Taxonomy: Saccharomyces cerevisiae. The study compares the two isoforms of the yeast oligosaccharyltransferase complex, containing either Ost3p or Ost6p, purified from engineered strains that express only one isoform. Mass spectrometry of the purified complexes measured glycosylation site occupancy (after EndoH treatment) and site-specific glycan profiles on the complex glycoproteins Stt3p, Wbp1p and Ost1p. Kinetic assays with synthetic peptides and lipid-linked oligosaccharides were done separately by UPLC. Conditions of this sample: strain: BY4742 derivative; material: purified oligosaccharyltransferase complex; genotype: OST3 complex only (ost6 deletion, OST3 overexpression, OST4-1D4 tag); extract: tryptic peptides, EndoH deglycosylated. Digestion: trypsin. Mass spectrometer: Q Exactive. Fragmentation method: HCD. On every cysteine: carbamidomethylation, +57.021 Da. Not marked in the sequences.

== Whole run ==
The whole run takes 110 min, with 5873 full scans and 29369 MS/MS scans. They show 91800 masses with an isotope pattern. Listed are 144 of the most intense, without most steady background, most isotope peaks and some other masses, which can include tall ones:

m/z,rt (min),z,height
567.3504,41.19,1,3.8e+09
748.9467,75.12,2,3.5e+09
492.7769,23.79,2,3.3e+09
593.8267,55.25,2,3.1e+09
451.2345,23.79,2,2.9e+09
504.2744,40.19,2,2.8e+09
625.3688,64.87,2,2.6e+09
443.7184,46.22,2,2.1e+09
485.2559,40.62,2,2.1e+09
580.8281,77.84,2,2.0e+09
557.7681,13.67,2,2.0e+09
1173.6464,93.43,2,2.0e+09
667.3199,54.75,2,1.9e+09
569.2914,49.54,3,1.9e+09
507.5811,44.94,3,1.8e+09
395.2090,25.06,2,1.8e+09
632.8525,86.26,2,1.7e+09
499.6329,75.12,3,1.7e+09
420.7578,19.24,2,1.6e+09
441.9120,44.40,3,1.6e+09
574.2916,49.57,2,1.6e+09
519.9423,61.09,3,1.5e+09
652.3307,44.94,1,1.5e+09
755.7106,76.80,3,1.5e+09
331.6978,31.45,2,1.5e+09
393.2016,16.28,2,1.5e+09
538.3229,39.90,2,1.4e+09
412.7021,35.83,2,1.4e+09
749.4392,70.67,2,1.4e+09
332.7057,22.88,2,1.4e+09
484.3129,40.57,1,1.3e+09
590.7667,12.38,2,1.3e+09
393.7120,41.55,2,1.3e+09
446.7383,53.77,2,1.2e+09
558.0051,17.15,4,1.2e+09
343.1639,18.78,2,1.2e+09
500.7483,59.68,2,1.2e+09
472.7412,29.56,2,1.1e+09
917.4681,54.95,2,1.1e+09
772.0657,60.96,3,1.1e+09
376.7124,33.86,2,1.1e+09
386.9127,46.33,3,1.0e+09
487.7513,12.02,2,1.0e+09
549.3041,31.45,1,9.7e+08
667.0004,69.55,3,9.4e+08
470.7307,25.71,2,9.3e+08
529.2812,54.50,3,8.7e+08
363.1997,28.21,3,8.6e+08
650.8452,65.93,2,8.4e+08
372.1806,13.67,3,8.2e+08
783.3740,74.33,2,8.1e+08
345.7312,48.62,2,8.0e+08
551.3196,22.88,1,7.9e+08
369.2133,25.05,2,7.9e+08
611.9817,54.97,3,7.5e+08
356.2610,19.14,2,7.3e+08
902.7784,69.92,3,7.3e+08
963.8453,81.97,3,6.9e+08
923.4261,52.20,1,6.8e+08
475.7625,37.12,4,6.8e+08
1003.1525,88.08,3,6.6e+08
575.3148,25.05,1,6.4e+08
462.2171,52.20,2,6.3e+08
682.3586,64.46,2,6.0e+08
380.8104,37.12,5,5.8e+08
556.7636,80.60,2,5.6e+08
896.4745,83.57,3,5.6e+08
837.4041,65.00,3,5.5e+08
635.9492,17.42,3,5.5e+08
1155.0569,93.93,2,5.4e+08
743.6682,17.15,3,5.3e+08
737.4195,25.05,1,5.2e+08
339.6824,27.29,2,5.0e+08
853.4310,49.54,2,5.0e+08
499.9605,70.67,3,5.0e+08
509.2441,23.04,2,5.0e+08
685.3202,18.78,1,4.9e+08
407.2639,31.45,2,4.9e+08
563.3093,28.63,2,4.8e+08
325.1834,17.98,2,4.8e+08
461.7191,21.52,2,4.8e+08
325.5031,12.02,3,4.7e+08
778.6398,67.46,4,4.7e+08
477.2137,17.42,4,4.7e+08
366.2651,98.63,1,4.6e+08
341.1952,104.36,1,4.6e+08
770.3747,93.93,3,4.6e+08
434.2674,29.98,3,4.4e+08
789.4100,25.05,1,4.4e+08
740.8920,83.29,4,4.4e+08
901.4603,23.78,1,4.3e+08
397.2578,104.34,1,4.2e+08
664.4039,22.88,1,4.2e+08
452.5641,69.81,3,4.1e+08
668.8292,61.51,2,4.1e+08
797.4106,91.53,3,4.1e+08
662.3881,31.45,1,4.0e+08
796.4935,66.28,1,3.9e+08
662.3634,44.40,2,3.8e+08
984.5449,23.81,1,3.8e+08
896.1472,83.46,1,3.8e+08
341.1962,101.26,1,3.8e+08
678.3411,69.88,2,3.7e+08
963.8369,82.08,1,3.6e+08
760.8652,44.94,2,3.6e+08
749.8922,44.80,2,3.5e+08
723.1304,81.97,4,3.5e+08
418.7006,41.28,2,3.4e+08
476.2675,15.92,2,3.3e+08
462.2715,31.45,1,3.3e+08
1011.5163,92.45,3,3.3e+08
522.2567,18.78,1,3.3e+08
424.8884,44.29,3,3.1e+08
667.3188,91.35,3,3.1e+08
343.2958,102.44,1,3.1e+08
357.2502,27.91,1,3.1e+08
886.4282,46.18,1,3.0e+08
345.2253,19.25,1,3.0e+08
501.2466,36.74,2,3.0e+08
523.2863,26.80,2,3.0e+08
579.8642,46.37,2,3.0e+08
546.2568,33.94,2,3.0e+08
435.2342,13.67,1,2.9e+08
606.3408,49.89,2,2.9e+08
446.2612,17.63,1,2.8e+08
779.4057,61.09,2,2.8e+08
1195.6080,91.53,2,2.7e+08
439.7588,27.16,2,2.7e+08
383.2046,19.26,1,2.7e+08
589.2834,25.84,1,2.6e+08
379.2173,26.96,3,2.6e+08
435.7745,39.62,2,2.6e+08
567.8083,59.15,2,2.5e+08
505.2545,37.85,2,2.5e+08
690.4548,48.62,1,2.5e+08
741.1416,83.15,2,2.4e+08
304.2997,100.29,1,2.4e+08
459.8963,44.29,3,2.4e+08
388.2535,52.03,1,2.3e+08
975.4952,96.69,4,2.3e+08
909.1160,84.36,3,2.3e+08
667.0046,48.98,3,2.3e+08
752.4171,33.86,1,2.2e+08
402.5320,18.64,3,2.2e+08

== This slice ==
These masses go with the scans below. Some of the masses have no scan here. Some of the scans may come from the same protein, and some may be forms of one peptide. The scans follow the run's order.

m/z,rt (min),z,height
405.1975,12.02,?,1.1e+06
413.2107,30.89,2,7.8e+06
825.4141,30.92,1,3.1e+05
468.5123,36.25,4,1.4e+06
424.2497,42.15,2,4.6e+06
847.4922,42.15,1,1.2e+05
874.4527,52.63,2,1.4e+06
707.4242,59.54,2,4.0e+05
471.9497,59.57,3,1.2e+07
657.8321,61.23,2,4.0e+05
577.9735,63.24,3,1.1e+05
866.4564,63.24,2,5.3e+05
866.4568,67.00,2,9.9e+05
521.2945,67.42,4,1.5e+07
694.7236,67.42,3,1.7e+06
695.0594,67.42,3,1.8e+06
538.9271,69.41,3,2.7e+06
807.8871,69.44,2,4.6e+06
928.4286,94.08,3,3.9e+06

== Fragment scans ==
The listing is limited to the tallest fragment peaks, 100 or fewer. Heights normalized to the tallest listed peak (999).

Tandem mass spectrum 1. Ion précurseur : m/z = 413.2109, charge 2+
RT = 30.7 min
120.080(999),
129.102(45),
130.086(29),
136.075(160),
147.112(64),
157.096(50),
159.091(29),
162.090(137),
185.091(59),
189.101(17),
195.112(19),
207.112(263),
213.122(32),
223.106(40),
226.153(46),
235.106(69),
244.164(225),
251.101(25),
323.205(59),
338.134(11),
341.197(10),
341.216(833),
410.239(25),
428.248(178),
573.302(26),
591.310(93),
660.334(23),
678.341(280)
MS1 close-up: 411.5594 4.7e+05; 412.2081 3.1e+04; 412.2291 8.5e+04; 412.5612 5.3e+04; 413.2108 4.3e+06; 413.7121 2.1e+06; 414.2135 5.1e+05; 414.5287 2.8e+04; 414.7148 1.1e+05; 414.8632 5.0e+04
Assigned peaks: 147.112 = y1 +K, 244.164 = y2 +P, 341.216 = y3 +P, 428.248 = y4 +S, 591.310 = y5 +Y, 678.341 = y6 +S, 235.106 = b2 +FS, 129.102 = y1-H2O, 130.086 = y1-NH3, 226.153 = y2-H2O, 323.205 = y3-H2O, 410.239 = y4-H2O, 573.302 = y5-H2O, 660.334 = y6-H2O, 207.112 = a2, 157.096 = int. SP-CO, 185.091 = int. SP, 195.112 = int. PP, 223.106 = int. SY-CO, 251.101 = int. SY, 338.134 = int. SYS, 120.080 = imm(F), 136.075 = imm(Y)
Peptide matches:
* FSYSPPK, 0.99

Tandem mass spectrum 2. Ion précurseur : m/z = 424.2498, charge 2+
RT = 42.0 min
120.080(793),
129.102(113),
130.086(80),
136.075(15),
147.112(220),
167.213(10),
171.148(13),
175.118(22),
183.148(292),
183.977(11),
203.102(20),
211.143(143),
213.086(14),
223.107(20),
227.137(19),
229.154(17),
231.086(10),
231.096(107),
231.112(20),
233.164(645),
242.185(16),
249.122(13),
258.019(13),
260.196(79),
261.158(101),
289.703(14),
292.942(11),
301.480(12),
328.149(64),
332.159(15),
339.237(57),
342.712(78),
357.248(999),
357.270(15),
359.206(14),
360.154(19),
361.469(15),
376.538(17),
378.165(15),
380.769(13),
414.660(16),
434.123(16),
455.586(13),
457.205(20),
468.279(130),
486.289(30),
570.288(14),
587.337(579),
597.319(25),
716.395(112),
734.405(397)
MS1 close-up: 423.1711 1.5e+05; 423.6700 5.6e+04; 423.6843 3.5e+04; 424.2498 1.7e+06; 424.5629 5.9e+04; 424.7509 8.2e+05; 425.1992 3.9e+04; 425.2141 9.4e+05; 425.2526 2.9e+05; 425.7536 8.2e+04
Assigned peaks: 147.112 = y1 +K, 260.196 = y2 +I, 357.248 = y3 +P, 486.289 = y4 +E, 587.337 = y5 +T, 734.405 = y6 +F, 261.158 = b2 +LF, 129.102 = y1-H2O, 130.086 = y1-NH3, 242.185 = y2-H2O, 339.237 = y3-H2O, 468.279 = y4-H2O, 716.395 = y6-H2O, 570.288 = b5-H2O, 233.164 = a2, 183.148 = int. PI-CO, 203.102 = int. TE-CO, 211.143 = int. PI, 213.086 = int. TE-H2O, 231.096 = int. TE, 231.112 = int. FT-H2O, 249.122 = int. FT, 328.149 = int. TEP, 360.154 = int. FTE-H2O, 378.165 = int. FTE, 120.080 = imm(F)
Peptide matches:
* LFTEPIK, 0.99

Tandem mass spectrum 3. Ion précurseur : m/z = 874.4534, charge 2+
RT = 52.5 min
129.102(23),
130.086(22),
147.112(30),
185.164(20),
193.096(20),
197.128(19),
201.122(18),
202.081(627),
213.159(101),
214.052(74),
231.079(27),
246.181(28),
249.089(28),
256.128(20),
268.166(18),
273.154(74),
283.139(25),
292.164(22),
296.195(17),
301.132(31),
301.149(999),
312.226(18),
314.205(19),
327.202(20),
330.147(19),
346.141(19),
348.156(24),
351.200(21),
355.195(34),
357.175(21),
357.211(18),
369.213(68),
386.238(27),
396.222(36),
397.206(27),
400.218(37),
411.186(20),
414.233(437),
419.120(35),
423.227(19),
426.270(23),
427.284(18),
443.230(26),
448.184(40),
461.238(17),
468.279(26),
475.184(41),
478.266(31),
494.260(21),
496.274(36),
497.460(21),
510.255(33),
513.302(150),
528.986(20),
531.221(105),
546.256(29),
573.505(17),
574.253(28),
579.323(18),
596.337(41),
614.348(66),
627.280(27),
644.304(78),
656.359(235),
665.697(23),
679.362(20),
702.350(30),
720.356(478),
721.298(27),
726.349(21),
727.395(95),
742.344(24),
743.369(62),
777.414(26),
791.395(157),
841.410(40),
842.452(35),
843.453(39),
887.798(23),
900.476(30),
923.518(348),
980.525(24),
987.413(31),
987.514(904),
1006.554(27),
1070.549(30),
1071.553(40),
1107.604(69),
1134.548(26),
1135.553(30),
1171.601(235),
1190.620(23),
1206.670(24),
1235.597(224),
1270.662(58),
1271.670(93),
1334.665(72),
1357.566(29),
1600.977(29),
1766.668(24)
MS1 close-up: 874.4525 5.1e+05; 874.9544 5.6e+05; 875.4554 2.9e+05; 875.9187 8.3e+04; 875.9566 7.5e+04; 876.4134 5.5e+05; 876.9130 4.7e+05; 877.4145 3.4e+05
Assigned peaks: 147.112 = y1 +K, 246.181 = y2 +V, 720.356 = y6, 791.395 = y7 +A, 987.514 = y9 +PV, 494.260 = y9++, 1134.548 = y10 +M(ox), 1235.597 = y11 +T, 1334.665 = y12 +V, 202.081 = b2 +SN, 301.149 = b3 +V, 414.233 = b4 +L, 513.302 = b5 +V, 614.348 = b6 +T, 129.102 = y1-H2O, 130.086 = y1-NH3, 357.211 = y3-H2O, 656.359 = y6-CH4SO, 702.350 = y6-H2O, 727.395 = y7-CH4SO, 923.518 = y9-CH4SO, 1070.549 = y10-CH4SO, 1171.601 = y11-CH4SO, 1270.662 = y12-CH4SO, 283.139 = b3-H2O, 396.222 = b4-H2O, 397.206 = b4-NH3, 496.274 = b5-NH3, 596.337 = b6-H2O, 743.369 = b7-H2O, 841.410 = b8-NH3, 273.154 = a3, 386.238 = a4, 842.452 = parent-CH4SO++, 185.164 = int. VL-CO, 197.128 = int. PV, 201.122 = int. VT, 213.159 = int. VL, 231.079 = int. TM(ox)-H2O, 249.089 = int. TM(ox), 268.166 = int. PVA, 296.195 = int. LVT-H2O, 312.226 = int. VLV, 314.205 = int. LVT, 327.202 = int. NVL, 330.147 = int. VTM(ox)-H2O, 346.141 = int. TM(ox)P, 348.156 = int. VTM(ox), 369.213 = int. VAPT, 426.270 = int. NVLV, 461.238 = int. LVTM(ox), 475.184 = int. PTM(ox)E, 574.253 = int. PTM(ox)EV, 1071.553 = y10-CH4SO M+1, 1135.553 = y10 M+1
Peptide matches:
* SNVLVTM(ox)PVAPTM(ox)EVK, 0.99

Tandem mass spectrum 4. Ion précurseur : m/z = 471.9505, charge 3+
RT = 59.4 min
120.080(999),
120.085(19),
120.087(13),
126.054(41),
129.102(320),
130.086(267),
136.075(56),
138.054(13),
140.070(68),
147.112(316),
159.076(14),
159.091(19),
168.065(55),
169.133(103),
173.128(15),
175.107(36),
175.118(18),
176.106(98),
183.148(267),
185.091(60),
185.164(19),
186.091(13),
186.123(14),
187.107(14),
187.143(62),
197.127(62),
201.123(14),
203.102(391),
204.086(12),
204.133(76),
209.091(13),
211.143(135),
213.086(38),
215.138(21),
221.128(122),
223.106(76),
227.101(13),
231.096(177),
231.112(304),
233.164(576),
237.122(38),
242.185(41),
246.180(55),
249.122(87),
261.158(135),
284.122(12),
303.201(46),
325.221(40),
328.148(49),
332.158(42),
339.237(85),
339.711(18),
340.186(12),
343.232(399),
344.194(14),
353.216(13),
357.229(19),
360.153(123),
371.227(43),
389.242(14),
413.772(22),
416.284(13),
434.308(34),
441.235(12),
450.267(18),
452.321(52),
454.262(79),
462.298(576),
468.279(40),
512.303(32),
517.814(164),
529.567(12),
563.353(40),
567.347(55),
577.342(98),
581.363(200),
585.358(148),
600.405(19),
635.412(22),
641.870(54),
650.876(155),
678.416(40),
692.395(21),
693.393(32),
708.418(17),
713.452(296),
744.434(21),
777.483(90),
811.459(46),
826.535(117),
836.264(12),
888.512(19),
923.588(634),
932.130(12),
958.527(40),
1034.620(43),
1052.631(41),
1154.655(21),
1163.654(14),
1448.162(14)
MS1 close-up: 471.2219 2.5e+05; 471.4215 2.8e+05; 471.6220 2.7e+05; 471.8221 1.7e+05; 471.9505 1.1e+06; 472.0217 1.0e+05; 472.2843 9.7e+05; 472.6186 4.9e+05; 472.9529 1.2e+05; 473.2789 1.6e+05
Relative to scan 2, this peptide measures about 566.34 Da heavier. The peaks in common include that scan's b2 and y1. Shifted by that mass: that scan's y2 to 826.535 (y7 here), y3 to 923.588 (y8 here), y4 to 1052.631 (y9 here).
Assigned peaks: 147.112 = y1 +K, 246.180 = y2 +V, 343.232 = y3 +P, 585.358 = y5 +LE, 713.452 = y6 +K, 357.229 = y6++, 826.535 = y7 +I, 413.772 = y7++, 923.588 = y8 +P, 462.298 = y8++, 1052.631 = y9 +E, 577.342 = y10++ +T, 650.876 = y11++ +F, 261.158 = b2 +LF, 129.102 = y1-H2O, 130.086 = y1-NH3, 325.221 = y3-H2O, 454.262 = y4-H2O, 567.347 = y5-H2O, 1034.620 = y9-H2O, 517.814 = y9-H2O++, 641.870 = y11-H2O++, 344.194 = b3-H2O, 811.459 = b7-H2O, 233.164 = a2, 169.133 = int. PV-CO, 183.148 = int. PI-CO, 197.127 = int. PV, 203.102 = int. TE-CO, 209.091 = int. EP-H2O, 211.143 = int. PI, 213.086 = int. TE-H2O, 221.128 = int. FT-CO, 227.101 = int. EP, 231.096 = int. TE, 231.112 = int. FT-H2O, 242.185 = int. IK, 249.122 = int. FT, 328.148 = int. TEP, 339.237 = int. PIK, 340.186 = int. EPI, 353.216 = int. KLE-H2O, 371.227 = int. KLE, 441.235 = int. TEPI, 452.321 = int. PIKL, 468.279 = int. EPIK, 581.363 = int. PIKLE, 678.416 = int. PIKLEP, 120.080 = imm(F)
Peptide matches:
* LFTEPIKLEPVK, 0.99

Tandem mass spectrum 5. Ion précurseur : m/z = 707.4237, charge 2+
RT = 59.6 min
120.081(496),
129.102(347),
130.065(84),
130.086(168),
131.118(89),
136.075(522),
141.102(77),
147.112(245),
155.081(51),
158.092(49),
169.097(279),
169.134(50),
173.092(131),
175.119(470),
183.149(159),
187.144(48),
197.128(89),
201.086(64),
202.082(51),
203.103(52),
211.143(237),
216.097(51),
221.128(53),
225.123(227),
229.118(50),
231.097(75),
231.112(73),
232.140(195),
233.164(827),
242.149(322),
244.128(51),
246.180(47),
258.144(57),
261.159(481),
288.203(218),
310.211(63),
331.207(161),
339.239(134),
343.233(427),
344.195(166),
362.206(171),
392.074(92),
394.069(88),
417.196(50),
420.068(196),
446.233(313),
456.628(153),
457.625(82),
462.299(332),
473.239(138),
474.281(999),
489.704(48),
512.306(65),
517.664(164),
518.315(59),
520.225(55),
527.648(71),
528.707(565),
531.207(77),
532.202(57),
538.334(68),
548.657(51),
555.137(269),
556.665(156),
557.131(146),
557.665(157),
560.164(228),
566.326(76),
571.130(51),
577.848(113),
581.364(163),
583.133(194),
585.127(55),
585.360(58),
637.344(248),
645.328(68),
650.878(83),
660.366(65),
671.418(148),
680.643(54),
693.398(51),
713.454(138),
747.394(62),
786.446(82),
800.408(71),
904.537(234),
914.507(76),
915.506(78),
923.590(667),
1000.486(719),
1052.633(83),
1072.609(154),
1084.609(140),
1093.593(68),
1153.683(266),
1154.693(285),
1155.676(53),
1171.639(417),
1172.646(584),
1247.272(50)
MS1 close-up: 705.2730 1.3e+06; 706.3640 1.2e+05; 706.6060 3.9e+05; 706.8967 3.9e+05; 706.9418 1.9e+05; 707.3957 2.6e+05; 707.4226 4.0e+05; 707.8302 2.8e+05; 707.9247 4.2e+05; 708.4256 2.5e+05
The same neutral mass as scan 4, in a different charge state and at about the same time. The peaks in common include that scan's y2, y3, y5, y6, y8, y8++, y9 and y11++.
Assigned peaks: 147.112 = y1 +K, 246.180 = y2 +V, 343.233 = y3 +P, 585.360 = y5 +LE, 713.454 = y6 +K, 923.590 = y8 +PI, 462.299 = y8++, 1052.633 = y9 +E, 1153.683 = y10 +T, 650.878 = y11++ +F, 261.159 = b2 +LF, 362.206 = b3 +T, 129.102 = y1-H2O, 130.086 = y1-NH3, 344.195 = b3-H2O, 473.239 = b4-H2O, 233.164 = a2, 339.239 = int. PIK, 581.364 = int. PIKLE, 120.081 = imm(F), 1154.693 = y10 M+1
Peptide matches:
* LFTEPIKLEPVK, 0.99

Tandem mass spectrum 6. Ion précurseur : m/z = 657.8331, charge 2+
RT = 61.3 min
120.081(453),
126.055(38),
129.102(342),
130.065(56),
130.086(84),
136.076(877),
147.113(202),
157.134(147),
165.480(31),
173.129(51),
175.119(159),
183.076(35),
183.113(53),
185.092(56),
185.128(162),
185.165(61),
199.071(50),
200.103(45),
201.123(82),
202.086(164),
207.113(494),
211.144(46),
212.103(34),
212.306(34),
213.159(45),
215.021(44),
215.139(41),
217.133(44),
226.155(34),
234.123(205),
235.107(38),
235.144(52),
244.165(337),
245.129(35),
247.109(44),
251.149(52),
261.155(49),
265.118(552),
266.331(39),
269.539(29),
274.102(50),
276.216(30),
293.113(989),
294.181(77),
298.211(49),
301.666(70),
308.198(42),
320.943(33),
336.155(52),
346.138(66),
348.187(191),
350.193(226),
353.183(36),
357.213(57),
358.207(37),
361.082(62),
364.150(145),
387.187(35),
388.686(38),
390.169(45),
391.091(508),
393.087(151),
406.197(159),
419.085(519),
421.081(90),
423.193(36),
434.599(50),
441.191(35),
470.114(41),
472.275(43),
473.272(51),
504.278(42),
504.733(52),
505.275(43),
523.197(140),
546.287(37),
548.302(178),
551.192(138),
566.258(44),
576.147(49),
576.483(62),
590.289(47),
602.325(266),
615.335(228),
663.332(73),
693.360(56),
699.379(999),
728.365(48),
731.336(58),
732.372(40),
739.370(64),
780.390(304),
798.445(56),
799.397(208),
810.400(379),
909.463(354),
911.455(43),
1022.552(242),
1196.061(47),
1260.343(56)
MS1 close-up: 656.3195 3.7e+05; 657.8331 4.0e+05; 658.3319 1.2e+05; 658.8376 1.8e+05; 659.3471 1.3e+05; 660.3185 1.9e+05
Assigned peaks: 147.113 = y1 +K, 261.155 = y2 +N, 348.187 = y3 +S, 548.302 = y5 +TV, 663.332 = y6 +D, 810.400 = y7 +F, 909.463 = y8 +V, 1022.552 = y9 +I, 293.113 = b2 +YE, 406.197 = b3 +I, 129.102 = y1-H2O, 130.086 = y1-NH3, 265.118 = a2, 346.138 = int. FDT-H2O, 364.150 = int. FDT, 120.081 = imm(F), 136.076 = imm(Y)
Peptide matches:
* YEIVFDTVSNK, 0.99

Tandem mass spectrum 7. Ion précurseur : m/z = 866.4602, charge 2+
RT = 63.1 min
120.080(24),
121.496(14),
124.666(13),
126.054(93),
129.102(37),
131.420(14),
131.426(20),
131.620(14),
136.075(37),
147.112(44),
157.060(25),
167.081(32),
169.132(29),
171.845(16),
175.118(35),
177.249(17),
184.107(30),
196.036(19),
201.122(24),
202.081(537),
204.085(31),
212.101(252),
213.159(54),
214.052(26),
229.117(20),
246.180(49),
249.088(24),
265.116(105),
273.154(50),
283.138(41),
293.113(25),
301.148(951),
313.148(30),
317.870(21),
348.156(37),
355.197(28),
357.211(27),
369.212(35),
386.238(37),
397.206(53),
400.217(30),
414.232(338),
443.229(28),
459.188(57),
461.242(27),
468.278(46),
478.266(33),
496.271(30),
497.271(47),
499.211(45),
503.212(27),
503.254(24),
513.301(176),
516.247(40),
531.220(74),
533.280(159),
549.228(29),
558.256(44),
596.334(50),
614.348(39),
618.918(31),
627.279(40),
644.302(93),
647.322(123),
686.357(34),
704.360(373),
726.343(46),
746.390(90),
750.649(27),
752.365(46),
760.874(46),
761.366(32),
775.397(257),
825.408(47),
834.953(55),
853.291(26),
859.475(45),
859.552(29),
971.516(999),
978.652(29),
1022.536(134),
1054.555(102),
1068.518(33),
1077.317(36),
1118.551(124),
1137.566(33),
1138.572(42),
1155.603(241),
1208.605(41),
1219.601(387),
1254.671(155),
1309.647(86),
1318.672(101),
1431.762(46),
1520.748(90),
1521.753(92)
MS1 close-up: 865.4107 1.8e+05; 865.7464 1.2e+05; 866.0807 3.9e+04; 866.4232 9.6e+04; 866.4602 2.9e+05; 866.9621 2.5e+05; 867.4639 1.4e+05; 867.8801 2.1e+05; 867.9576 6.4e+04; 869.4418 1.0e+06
Against scan 3, this peptide measures about 15.99 Da lighter. The peaks in common include scan 3's b2, b3, b4, b5, b6, y1 and y2. Moved by the same mass: that scan's y6 to 704.360, y7 to 775.397, y9 to 971.516, y10 to 1118.551, y11 to 1219.601.
Assigned peaks: 147.112 = y1 +K, 246.180 = y2 +V, 704.360 = y6, 775.397 = y7 +A, 971.516 = y9 +PV, 1118.551 = y10 +M(ox), 1219.601 = y11 +T, 1318.672 = y12 +V, 1431.762 = y13 +L, 202.081 = b2 +SN, 301.148 = b3 +V, 414.232 = b4 +L, 513.301 = b5 +V, 614.348 = b6 +T, 129.102 = y1-H2O, 357.211 = y3-H2O, 686.357 = y6-H2O, 1054.555 = y10-CH4SO, 1155.603 = y11-CH4SO, 1254.671 = y12-CH4SO, 283.138 = b3-H2O, 397.206 = b4-NH3, 496.271 = b5-NH3, 596.334 = b6-H2O, 273.154 = a3, 386.238 = a4, 201.122 = int. VT, 213.159 = int. VL, 229.117 = int. EV, 249.088 = int. TM(ox), 348.156 = int. VTM(ox), 369.212 = int. VAPT, 459.188 = int. PTME, 461.242 = int. LVTM(ox), 558.256 = int. PTMEV
Peptide matches:
* SNVLVTM(ox)PVAPTMEVK, 0.90

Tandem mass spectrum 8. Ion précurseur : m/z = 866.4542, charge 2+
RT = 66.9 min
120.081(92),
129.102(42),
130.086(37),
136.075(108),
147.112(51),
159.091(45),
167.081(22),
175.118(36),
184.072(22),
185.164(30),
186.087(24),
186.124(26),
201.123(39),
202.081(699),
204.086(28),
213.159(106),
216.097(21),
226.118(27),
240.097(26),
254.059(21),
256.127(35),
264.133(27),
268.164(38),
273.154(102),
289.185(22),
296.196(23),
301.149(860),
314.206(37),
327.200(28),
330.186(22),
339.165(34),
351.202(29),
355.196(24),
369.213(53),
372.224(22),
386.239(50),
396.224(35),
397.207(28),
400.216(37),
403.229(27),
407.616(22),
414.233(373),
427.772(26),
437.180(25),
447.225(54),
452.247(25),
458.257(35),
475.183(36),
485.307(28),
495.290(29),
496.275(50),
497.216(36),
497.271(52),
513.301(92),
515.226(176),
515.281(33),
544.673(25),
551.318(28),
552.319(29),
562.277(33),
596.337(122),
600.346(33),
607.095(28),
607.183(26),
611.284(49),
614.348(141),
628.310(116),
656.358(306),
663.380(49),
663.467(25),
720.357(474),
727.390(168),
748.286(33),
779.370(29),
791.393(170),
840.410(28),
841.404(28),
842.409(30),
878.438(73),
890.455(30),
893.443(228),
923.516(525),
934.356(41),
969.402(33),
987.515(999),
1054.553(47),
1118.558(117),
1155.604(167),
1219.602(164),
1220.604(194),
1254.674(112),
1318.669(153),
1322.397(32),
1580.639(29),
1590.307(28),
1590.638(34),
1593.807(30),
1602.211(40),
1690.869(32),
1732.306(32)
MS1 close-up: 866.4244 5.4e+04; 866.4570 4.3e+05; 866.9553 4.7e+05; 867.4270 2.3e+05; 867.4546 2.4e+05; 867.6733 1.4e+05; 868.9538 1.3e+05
Same precursor as scan 7, but 4 min later. A modification may sit on another residue here, which would move the fragments between the two sites. Recurring here: scan 7's b3, b4, b5, b6, y1, y10, y11 and y12.
Assigned peaks: 147.112 = y1 +K, 720.357 = y6, 791.393 = y7 +A, 890.455 = y8 +V, 987.515 = y9 +P, 1118.558 = y10 +M, 1219.602 = y11 +T, 1318.669 = y12 +V, 202.081 = b2 +SN, 301.149 = b3 +V, 414.233 = b4 +L, 513.301 = b5 +V, 614.348 = b6 +T, 129.102 = y1-H2O, 130.086 = y1-NH3, 458.257 = y4-CH4SO, 656.358 = y6-CH4SO, 923.516 = y9-CH4SO, 1054.553 = y10-CH4SO, 1155.604 = y11-CH4SO, 1254.674 = y12-CH4SO, 184.072 = b2-H2O, 396.224 = b4-H2O, 397.207 = b4-NH3, 495.290 = b5-H2O, 496.275 = b5-NH3, 596.337 = b6-H2O, 273.154 = a3, 386.239 = a4, 485.307 = a5, 185.164 = int. VL-CO, 201.123 = int. VT, 213.159 = int. VL, 268.164 = int. PVA, 296.196 = int. LVT-H2O, 314.206 = int. LVT, 327.200 = int. NVL, 369.213 = int. VAPT, 475.183 = int. PTM(ox)E, 1220.604 = y11 M+1
Peptide matches:
* SNVLVTMPVAPTM(ox)EVK, 0.99

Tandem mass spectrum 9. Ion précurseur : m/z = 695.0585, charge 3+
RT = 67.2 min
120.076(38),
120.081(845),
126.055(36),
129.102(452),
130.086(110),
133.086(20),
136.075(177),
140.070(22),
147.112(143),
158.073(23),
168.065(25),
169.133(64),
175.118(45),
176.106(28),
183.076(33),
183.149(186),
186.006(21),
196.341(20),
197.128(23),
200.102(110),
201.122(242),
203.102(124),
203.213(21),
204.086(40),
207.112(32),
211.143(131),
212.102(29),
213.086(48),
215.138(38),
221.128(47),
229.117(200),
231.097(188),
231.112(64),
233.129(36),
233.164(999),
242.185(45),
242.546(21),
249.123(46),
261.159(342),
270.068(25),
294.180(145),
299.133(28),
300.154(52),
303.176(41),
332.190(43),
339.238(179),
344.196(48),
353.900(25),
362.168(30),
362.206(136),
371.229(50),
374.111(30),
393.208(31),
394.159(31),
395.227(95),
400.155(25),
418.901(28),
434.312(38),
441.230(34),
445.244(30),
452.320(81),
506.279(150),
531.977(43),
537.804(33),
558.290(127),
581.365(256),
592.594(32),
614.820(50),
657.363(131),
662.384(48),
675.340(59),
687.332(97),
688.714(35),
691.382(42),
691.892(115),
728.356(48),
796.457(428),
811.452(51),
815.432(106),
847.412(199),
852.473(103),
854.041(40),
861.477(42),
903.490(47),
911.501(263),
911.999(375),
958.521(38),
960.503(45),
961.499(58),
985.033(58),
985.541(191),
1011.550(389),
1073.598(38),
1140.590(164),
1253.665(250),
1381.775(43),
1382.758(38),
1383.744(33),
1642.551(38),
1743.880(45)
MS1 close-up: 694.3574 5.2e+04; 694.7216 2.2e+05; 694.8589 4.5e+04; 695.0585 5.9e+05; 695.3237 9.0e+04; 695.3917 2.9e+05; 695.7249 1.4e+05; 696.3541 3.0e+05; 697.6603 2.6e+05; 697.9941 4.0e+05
Assigned peaks: 147.112 = y1 +K, 294.180 = y2 +F, 395.227 = y3 +T, 558.290 = y4 +Y, 687.332 = y5 +E, 815.432 = y6 +K, 1011.550 = y8 +PV, 506.279 = y8++, 1140.590 = y9 +E, 1253.665 = y10 +L, 1381.775 = y11 +K, 691.382 = y11++, 796.457 = y13++ +PI, 911.501 = y15++ +TE, 985.033 = y16++ +F, 261.159 = b2 +LF, 362.206 = b3 +T, 129.102 = y1-H2O, 130.086 = y1-NH3, 344.196 = b3-H2O, 233.164 = a2, 688.714 = parent-H2O+++, 169.133 = int. PV-CO, 183.149 = int. PI-CO, 197.128 = int. PV, 203.102 = int. TE-CO, 211.143 = int. PI, 213.086 = int. TE-H2O, 221.128 = int. FT-CO, 231.097 = int. TE, 231.112 = int. FT-H2O, 242.185 = int. IK, 249.123 = int. FT, 339.238 = int. PIK, 371.229 = int. KLE, 394.159 = int. EYT, 441.230 = int. TEPI, 452.320 = int. PIKL, 581.365 = int. PIKLE, 120.081 = imm(F), 136.075 = imm(Y), 911.999 = y15++ M+1, 985.541 = y16++ M+1
Peptide matches:
* LFTEPIKLEPVKEYTFK as its M+1 isotope, 0.99

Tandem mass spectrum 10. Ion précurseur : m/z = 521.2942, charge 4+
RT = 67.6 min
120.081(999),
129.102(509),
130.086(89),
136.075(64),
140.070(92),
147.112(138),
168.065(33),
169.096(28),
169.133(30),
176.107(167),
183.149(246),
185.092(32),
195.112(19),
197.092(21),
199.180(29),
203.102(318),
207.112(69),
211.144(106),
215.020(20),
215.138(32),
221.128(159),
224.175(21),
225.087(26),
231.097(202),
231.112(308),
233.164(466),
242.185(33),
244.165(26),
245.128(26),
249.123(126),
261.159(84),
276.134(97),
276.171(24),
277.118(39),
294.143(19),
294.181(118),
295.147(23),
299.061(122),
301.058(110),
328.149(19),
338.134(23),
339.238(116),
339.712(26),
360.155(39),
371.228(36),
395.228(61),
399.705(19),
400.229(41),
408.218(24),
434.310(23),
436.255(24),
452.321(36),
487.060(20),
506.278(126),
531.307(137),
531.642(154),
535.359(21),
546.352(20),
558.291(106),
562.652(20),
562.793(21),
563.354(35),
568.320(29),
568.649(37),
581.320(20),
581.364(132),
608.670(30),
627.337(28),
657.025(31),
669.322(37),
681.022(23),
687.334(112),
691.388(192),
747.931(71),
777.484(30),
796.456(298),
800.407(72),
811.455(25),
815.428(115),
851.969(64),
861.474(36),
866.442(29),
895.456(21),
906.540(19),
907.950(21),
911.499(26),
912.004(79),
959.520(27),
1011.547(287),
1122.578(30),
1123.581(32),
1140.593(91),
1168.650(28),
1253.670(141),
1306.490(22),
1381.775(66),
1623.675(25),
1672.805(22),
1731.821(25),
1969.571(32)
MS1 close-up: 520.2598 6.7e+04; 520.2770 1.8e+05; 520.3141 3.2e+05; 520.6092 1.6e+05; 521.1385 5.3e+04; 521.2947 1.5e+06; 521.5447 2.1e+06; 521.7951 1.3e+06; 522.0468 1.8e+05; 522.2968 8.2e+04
Compared with scan 5, the neutral mass is about 668.31 Da heavier. The peaks in common include scan 5's b2 and y1. Moved by the same mass, divided by the ion's charge: that scan's y3 to 1011.547 (y8 here), y5 to 1253.670 (y10 here), y6 to 1381.775 (y11 here), y8++ to 796.456 (y13++ here).
Assigned peaks: 147.112 = y1 +K, 294.181 = y2 +F, 395.228 = y3 +T, 558.291 = y4 +Y, 687.334 = y5 +E, 815.428 = y6 +K, 408.218 = y6++, 1011.547 = y8 +PV, 506.278 = y8++, 1140.593 = y9 +E, 1253.670 = y10 +L, 627.337 = y10++, 1381.775 = y11 +K, 691.388 = y11++, 747.931 = y12++ +I, 796.456 = y13++ +P, 531.307 = y13+++, 911.499 = y15++ +TE, 657.025 = y16+++ +F, 261.159 = b2 +LF, 1168.650 = b10, 129.102 = y1-H2O, 130.086 = y1-NH3, 276.171 = y2-H2O, 669.322 = y5-H2O, 399.705 = y6-NH3++, 1122.578 = y9-H2O, 851.969 = y14-H2O++, 959.520 = b16-H2O++, 233.164 = a2, 183.149 = int. PI-CO, 203.102 = int. TE-CO, 211.144 = int. PI, 221.128 = int. FT-CO, 231.097 = int. TE, 231.112 = int. FT-H2O, 242.185 = int. IK, 249.123 = int. FT, 328.149 = int. TEP, 339.238 = int. PIK, 371.228 = int. KLE, 452.321 = int. PIKL, 581.364 = int. PIKLE, 120.081 = imm(F), 136.075 = imm(Y), 531.642 = y13+++ M+1, 1123.581 = y9-H2O M+1
Peptide matches:
* LFTEPIKLEPVKEYTFK, 0.99

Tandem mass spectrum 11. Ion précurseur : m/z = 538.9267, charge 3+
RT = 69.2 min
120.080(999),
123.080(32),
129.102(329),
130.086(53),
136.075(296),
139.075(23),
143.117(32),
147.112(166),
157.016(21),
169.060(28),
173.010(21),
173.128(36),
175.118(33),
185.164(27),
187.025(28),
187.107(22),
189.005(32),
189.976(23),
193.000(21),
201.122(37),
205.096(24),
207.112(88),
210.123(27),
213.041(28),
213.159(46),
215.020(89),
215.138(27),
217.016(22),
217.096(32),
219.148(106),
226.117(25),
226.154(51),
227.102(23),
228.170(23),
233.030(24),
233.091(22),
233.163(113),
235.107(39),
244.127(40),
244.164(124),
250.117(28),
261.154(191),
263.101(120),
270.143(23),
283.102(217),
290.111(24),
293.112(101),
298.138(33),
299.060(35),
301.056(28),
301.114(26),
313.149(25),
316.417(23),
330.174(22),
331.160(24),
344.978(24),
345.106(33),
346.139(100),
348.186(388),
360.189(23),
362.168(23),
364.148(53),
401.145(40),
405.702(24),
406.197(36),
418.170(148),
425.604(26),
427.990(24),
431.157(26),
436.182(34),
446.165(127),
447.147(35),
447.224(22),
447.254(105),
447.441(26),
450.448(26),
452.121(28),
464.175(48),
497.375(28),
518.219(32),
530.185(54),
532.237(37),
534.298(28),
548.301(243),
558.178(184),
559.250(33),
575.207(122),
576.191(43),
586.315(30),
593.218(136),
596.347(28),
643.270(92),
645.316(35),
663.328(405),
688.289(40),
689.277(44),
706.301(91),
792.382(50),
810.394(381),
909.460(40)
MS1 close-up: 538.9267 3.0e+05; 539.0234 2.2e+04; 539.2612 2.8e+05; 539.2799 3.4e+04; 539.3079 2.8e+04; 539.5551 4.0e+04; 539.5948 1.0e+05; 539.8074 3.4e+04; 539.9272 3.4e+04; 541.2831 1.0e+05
Against scan 6, this peptide measures about 300.11 Da heavier. Recurring here: that scan's y1, y2, y3, y5, y6, y7 and y8. Moved by the same mass: that scan's b2 to 593.218 (b5 here), b3 to 706.301 (b6 here).
Assigned peaks: 147.112 = y1 +K, 261.154 = y2 +N, 348.186 = y3 +S, 447.254 = y4 +V, 548.301 = y5 +T, 663.328 = y6 +D, 810.394 = y7 +F, 405.702 = y7++, 909.460 = y8 +V, 301.114 = b3 +EGN, 464.175 = b4 +Y, 593.218 = b5 +E, 706.301 = b6 +I, 129.102 = y1-H2O, 130.086 = y1-NH3, 244.127 = y2-NH3, 330.174 = y3-H2O, 331.160 = y3-NH3, 645.316 = y6-H2O, 792.382 = y7-H2O, 169.060 = b2-H2O, 283.102 = b3-H2O, 446.165 = b4-H2O, 447.147 = b4-NH3, 575.207 = b5-H2O, 576.191 = b5-NH3, 688.289 = b6-H2O, 689.277 = b6-NH3, 436.182 = a4, 173.128 = int. TV-CO, 185.164 = int. IV-CO, 187.107 = int. VS, 201.122 = int. TV, 213.159 = int. IV, 235.107 = int. FD-CO, 263.101 = int. FD, 293.112 = int. YE, 346.139 = int. FDT-H2O, 362.168 = int. VFD, 364.148 = int. FDT, 406.197 = int. YEI, 120.080 = imm(F), 136.075 = imm(Y)
Peptide matches:
* EGNYEIVFDTVSNK, 0.99

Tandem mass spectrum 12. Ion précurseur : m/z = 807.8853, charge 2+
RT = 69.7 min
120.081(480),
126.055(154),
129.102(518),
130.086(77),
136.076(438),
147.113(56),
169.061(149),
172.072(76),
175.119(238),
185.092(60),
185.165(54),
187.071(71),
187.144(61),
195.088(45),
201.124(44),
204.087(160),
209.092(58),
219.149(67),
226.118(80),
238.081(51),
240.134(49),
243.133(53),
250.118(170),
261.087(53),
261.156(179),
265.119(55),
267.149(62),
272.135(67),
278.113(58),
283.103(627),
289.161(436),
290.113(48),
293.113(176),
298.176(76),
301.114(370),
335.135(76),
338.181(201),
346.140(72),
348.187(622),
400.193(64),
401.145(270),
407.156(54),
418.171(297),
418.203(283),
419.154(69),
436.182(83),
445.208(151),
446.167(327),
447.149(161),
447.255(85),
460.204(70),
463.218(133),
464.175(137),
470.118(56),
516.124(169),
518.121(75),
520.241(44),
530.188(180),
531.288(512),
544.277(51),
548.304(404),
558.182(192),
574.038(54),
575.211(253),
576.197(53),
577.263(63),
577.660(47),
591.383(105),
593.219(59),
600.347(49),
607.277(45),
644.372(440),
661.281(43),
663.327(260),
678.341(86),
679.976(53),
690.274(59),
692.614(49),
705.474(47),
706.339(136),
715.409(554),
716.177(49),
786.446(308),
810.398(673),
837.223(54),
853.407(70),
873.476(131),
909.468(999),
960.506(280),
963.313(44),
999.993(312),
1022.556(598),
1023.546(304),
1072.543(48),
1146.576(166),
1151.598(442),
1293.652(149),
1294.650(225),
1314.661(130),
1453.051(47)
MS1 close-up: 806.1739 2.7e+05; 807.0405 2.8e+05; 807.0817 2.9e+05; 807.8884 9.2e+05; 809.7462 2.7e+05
The same neutral mass as scan 11, at another charge and at about the same time. Recurring here: that scan's y1, y2, y3, y4, y5, y6, y7 and y8.
Assigned peaks: 147.113 = y1 +K, 261.156 = y2 +N, 348.187 = y3 +S, 447.255 = y4 +V, 548.304 = y5 +T, 663.327 = y6 +D, 810.398 = y7 +F, 909.468 = y8 +V, 1022.556 = y9 +I, 1151.598 = y10 +E, 1314.661 = y11 +Y, 187.071 = b2 +EG, 301.114 = b3 +N, 464.175 = b4 +Y, 593.219 = b5 +E, 129.102 = y1-H2O, 130.086 = y1-NH3, 706.339 = y12-NH3++, 169.061 = b2-H2O, 283.103 = b3-H2O, 446.167 = b4-H2O, 447.149 = b4-NH3, 575.211 = b5-H2O, 576.197 = b5-NH3, 436.182 = a4, 172.072 = int. GN, 201.124 = int. TV, 243.133 = int. EI, 250.118 = int. NY-CO, 265.119 = int. YE-CO, 278.113 = int. NY, 293.113 = int. YE, 335.135 = int. GNY, 407.156 = int. NYE, 463.218 = int. VFDT, 520.241 = int. NYEI, 120.081 = imm(F), 136.076 = imm(Y)
Peptide matches:
* EGNYEIVFDTVSNK, 0.99

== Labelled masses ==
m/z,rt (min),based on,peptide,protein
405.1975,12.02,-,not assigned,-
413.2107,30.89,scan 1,FSYSPPK,POM152
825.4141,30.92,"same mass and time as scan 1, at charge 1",FSYSPPK,POM152
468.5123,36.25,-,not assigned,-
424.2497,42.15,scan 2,LFTEPIK,POM152
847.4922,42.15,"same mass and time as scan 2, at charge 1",LFTEPIK,POM152
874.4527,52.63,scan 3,SNVLVTM(ox)PVAPTM(ox)EVK,POM152
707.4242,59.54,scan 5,LFTEPIKLEPVK,POM152
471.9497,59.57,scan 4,LFTEPIKLEPVK,POM152
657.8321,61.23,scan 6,YEIVFDTVSNK,POM152
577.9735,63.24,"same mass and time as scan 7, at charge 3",SNVLVTM(ox)PVAPTMEVK,POM152
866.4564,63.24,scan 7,SNVLVTM(ox)PVAPTMEVK,POM152
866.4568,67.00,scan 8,SNVLVTMPVAPTM(ox)EVK,POM152
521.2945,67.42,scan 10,LFTEPIKLEPVKEYTFK,POM152
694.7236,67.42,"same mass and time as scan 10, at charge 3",LFTEPIKLEPVKEYTFK,POM152
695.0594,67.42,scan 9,LFTEPIKLEPVKEYTFK as its M+1 isotope,POM152
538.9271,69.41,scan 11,EGNYEIVFDTVSNK,POM152
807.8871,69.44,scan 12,EGNYEIVFDTVSNK,POM152
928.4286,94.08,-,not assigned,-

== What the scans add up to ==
- Scans 1, 2, 3, 4, 5, 6, 7, 8, 9, 10, 11 and 12: 7 peptides of Nucleoporin POM152 (POM152, P39685). These scans cover residues 605-620 and 677-714 of its 1337 residues.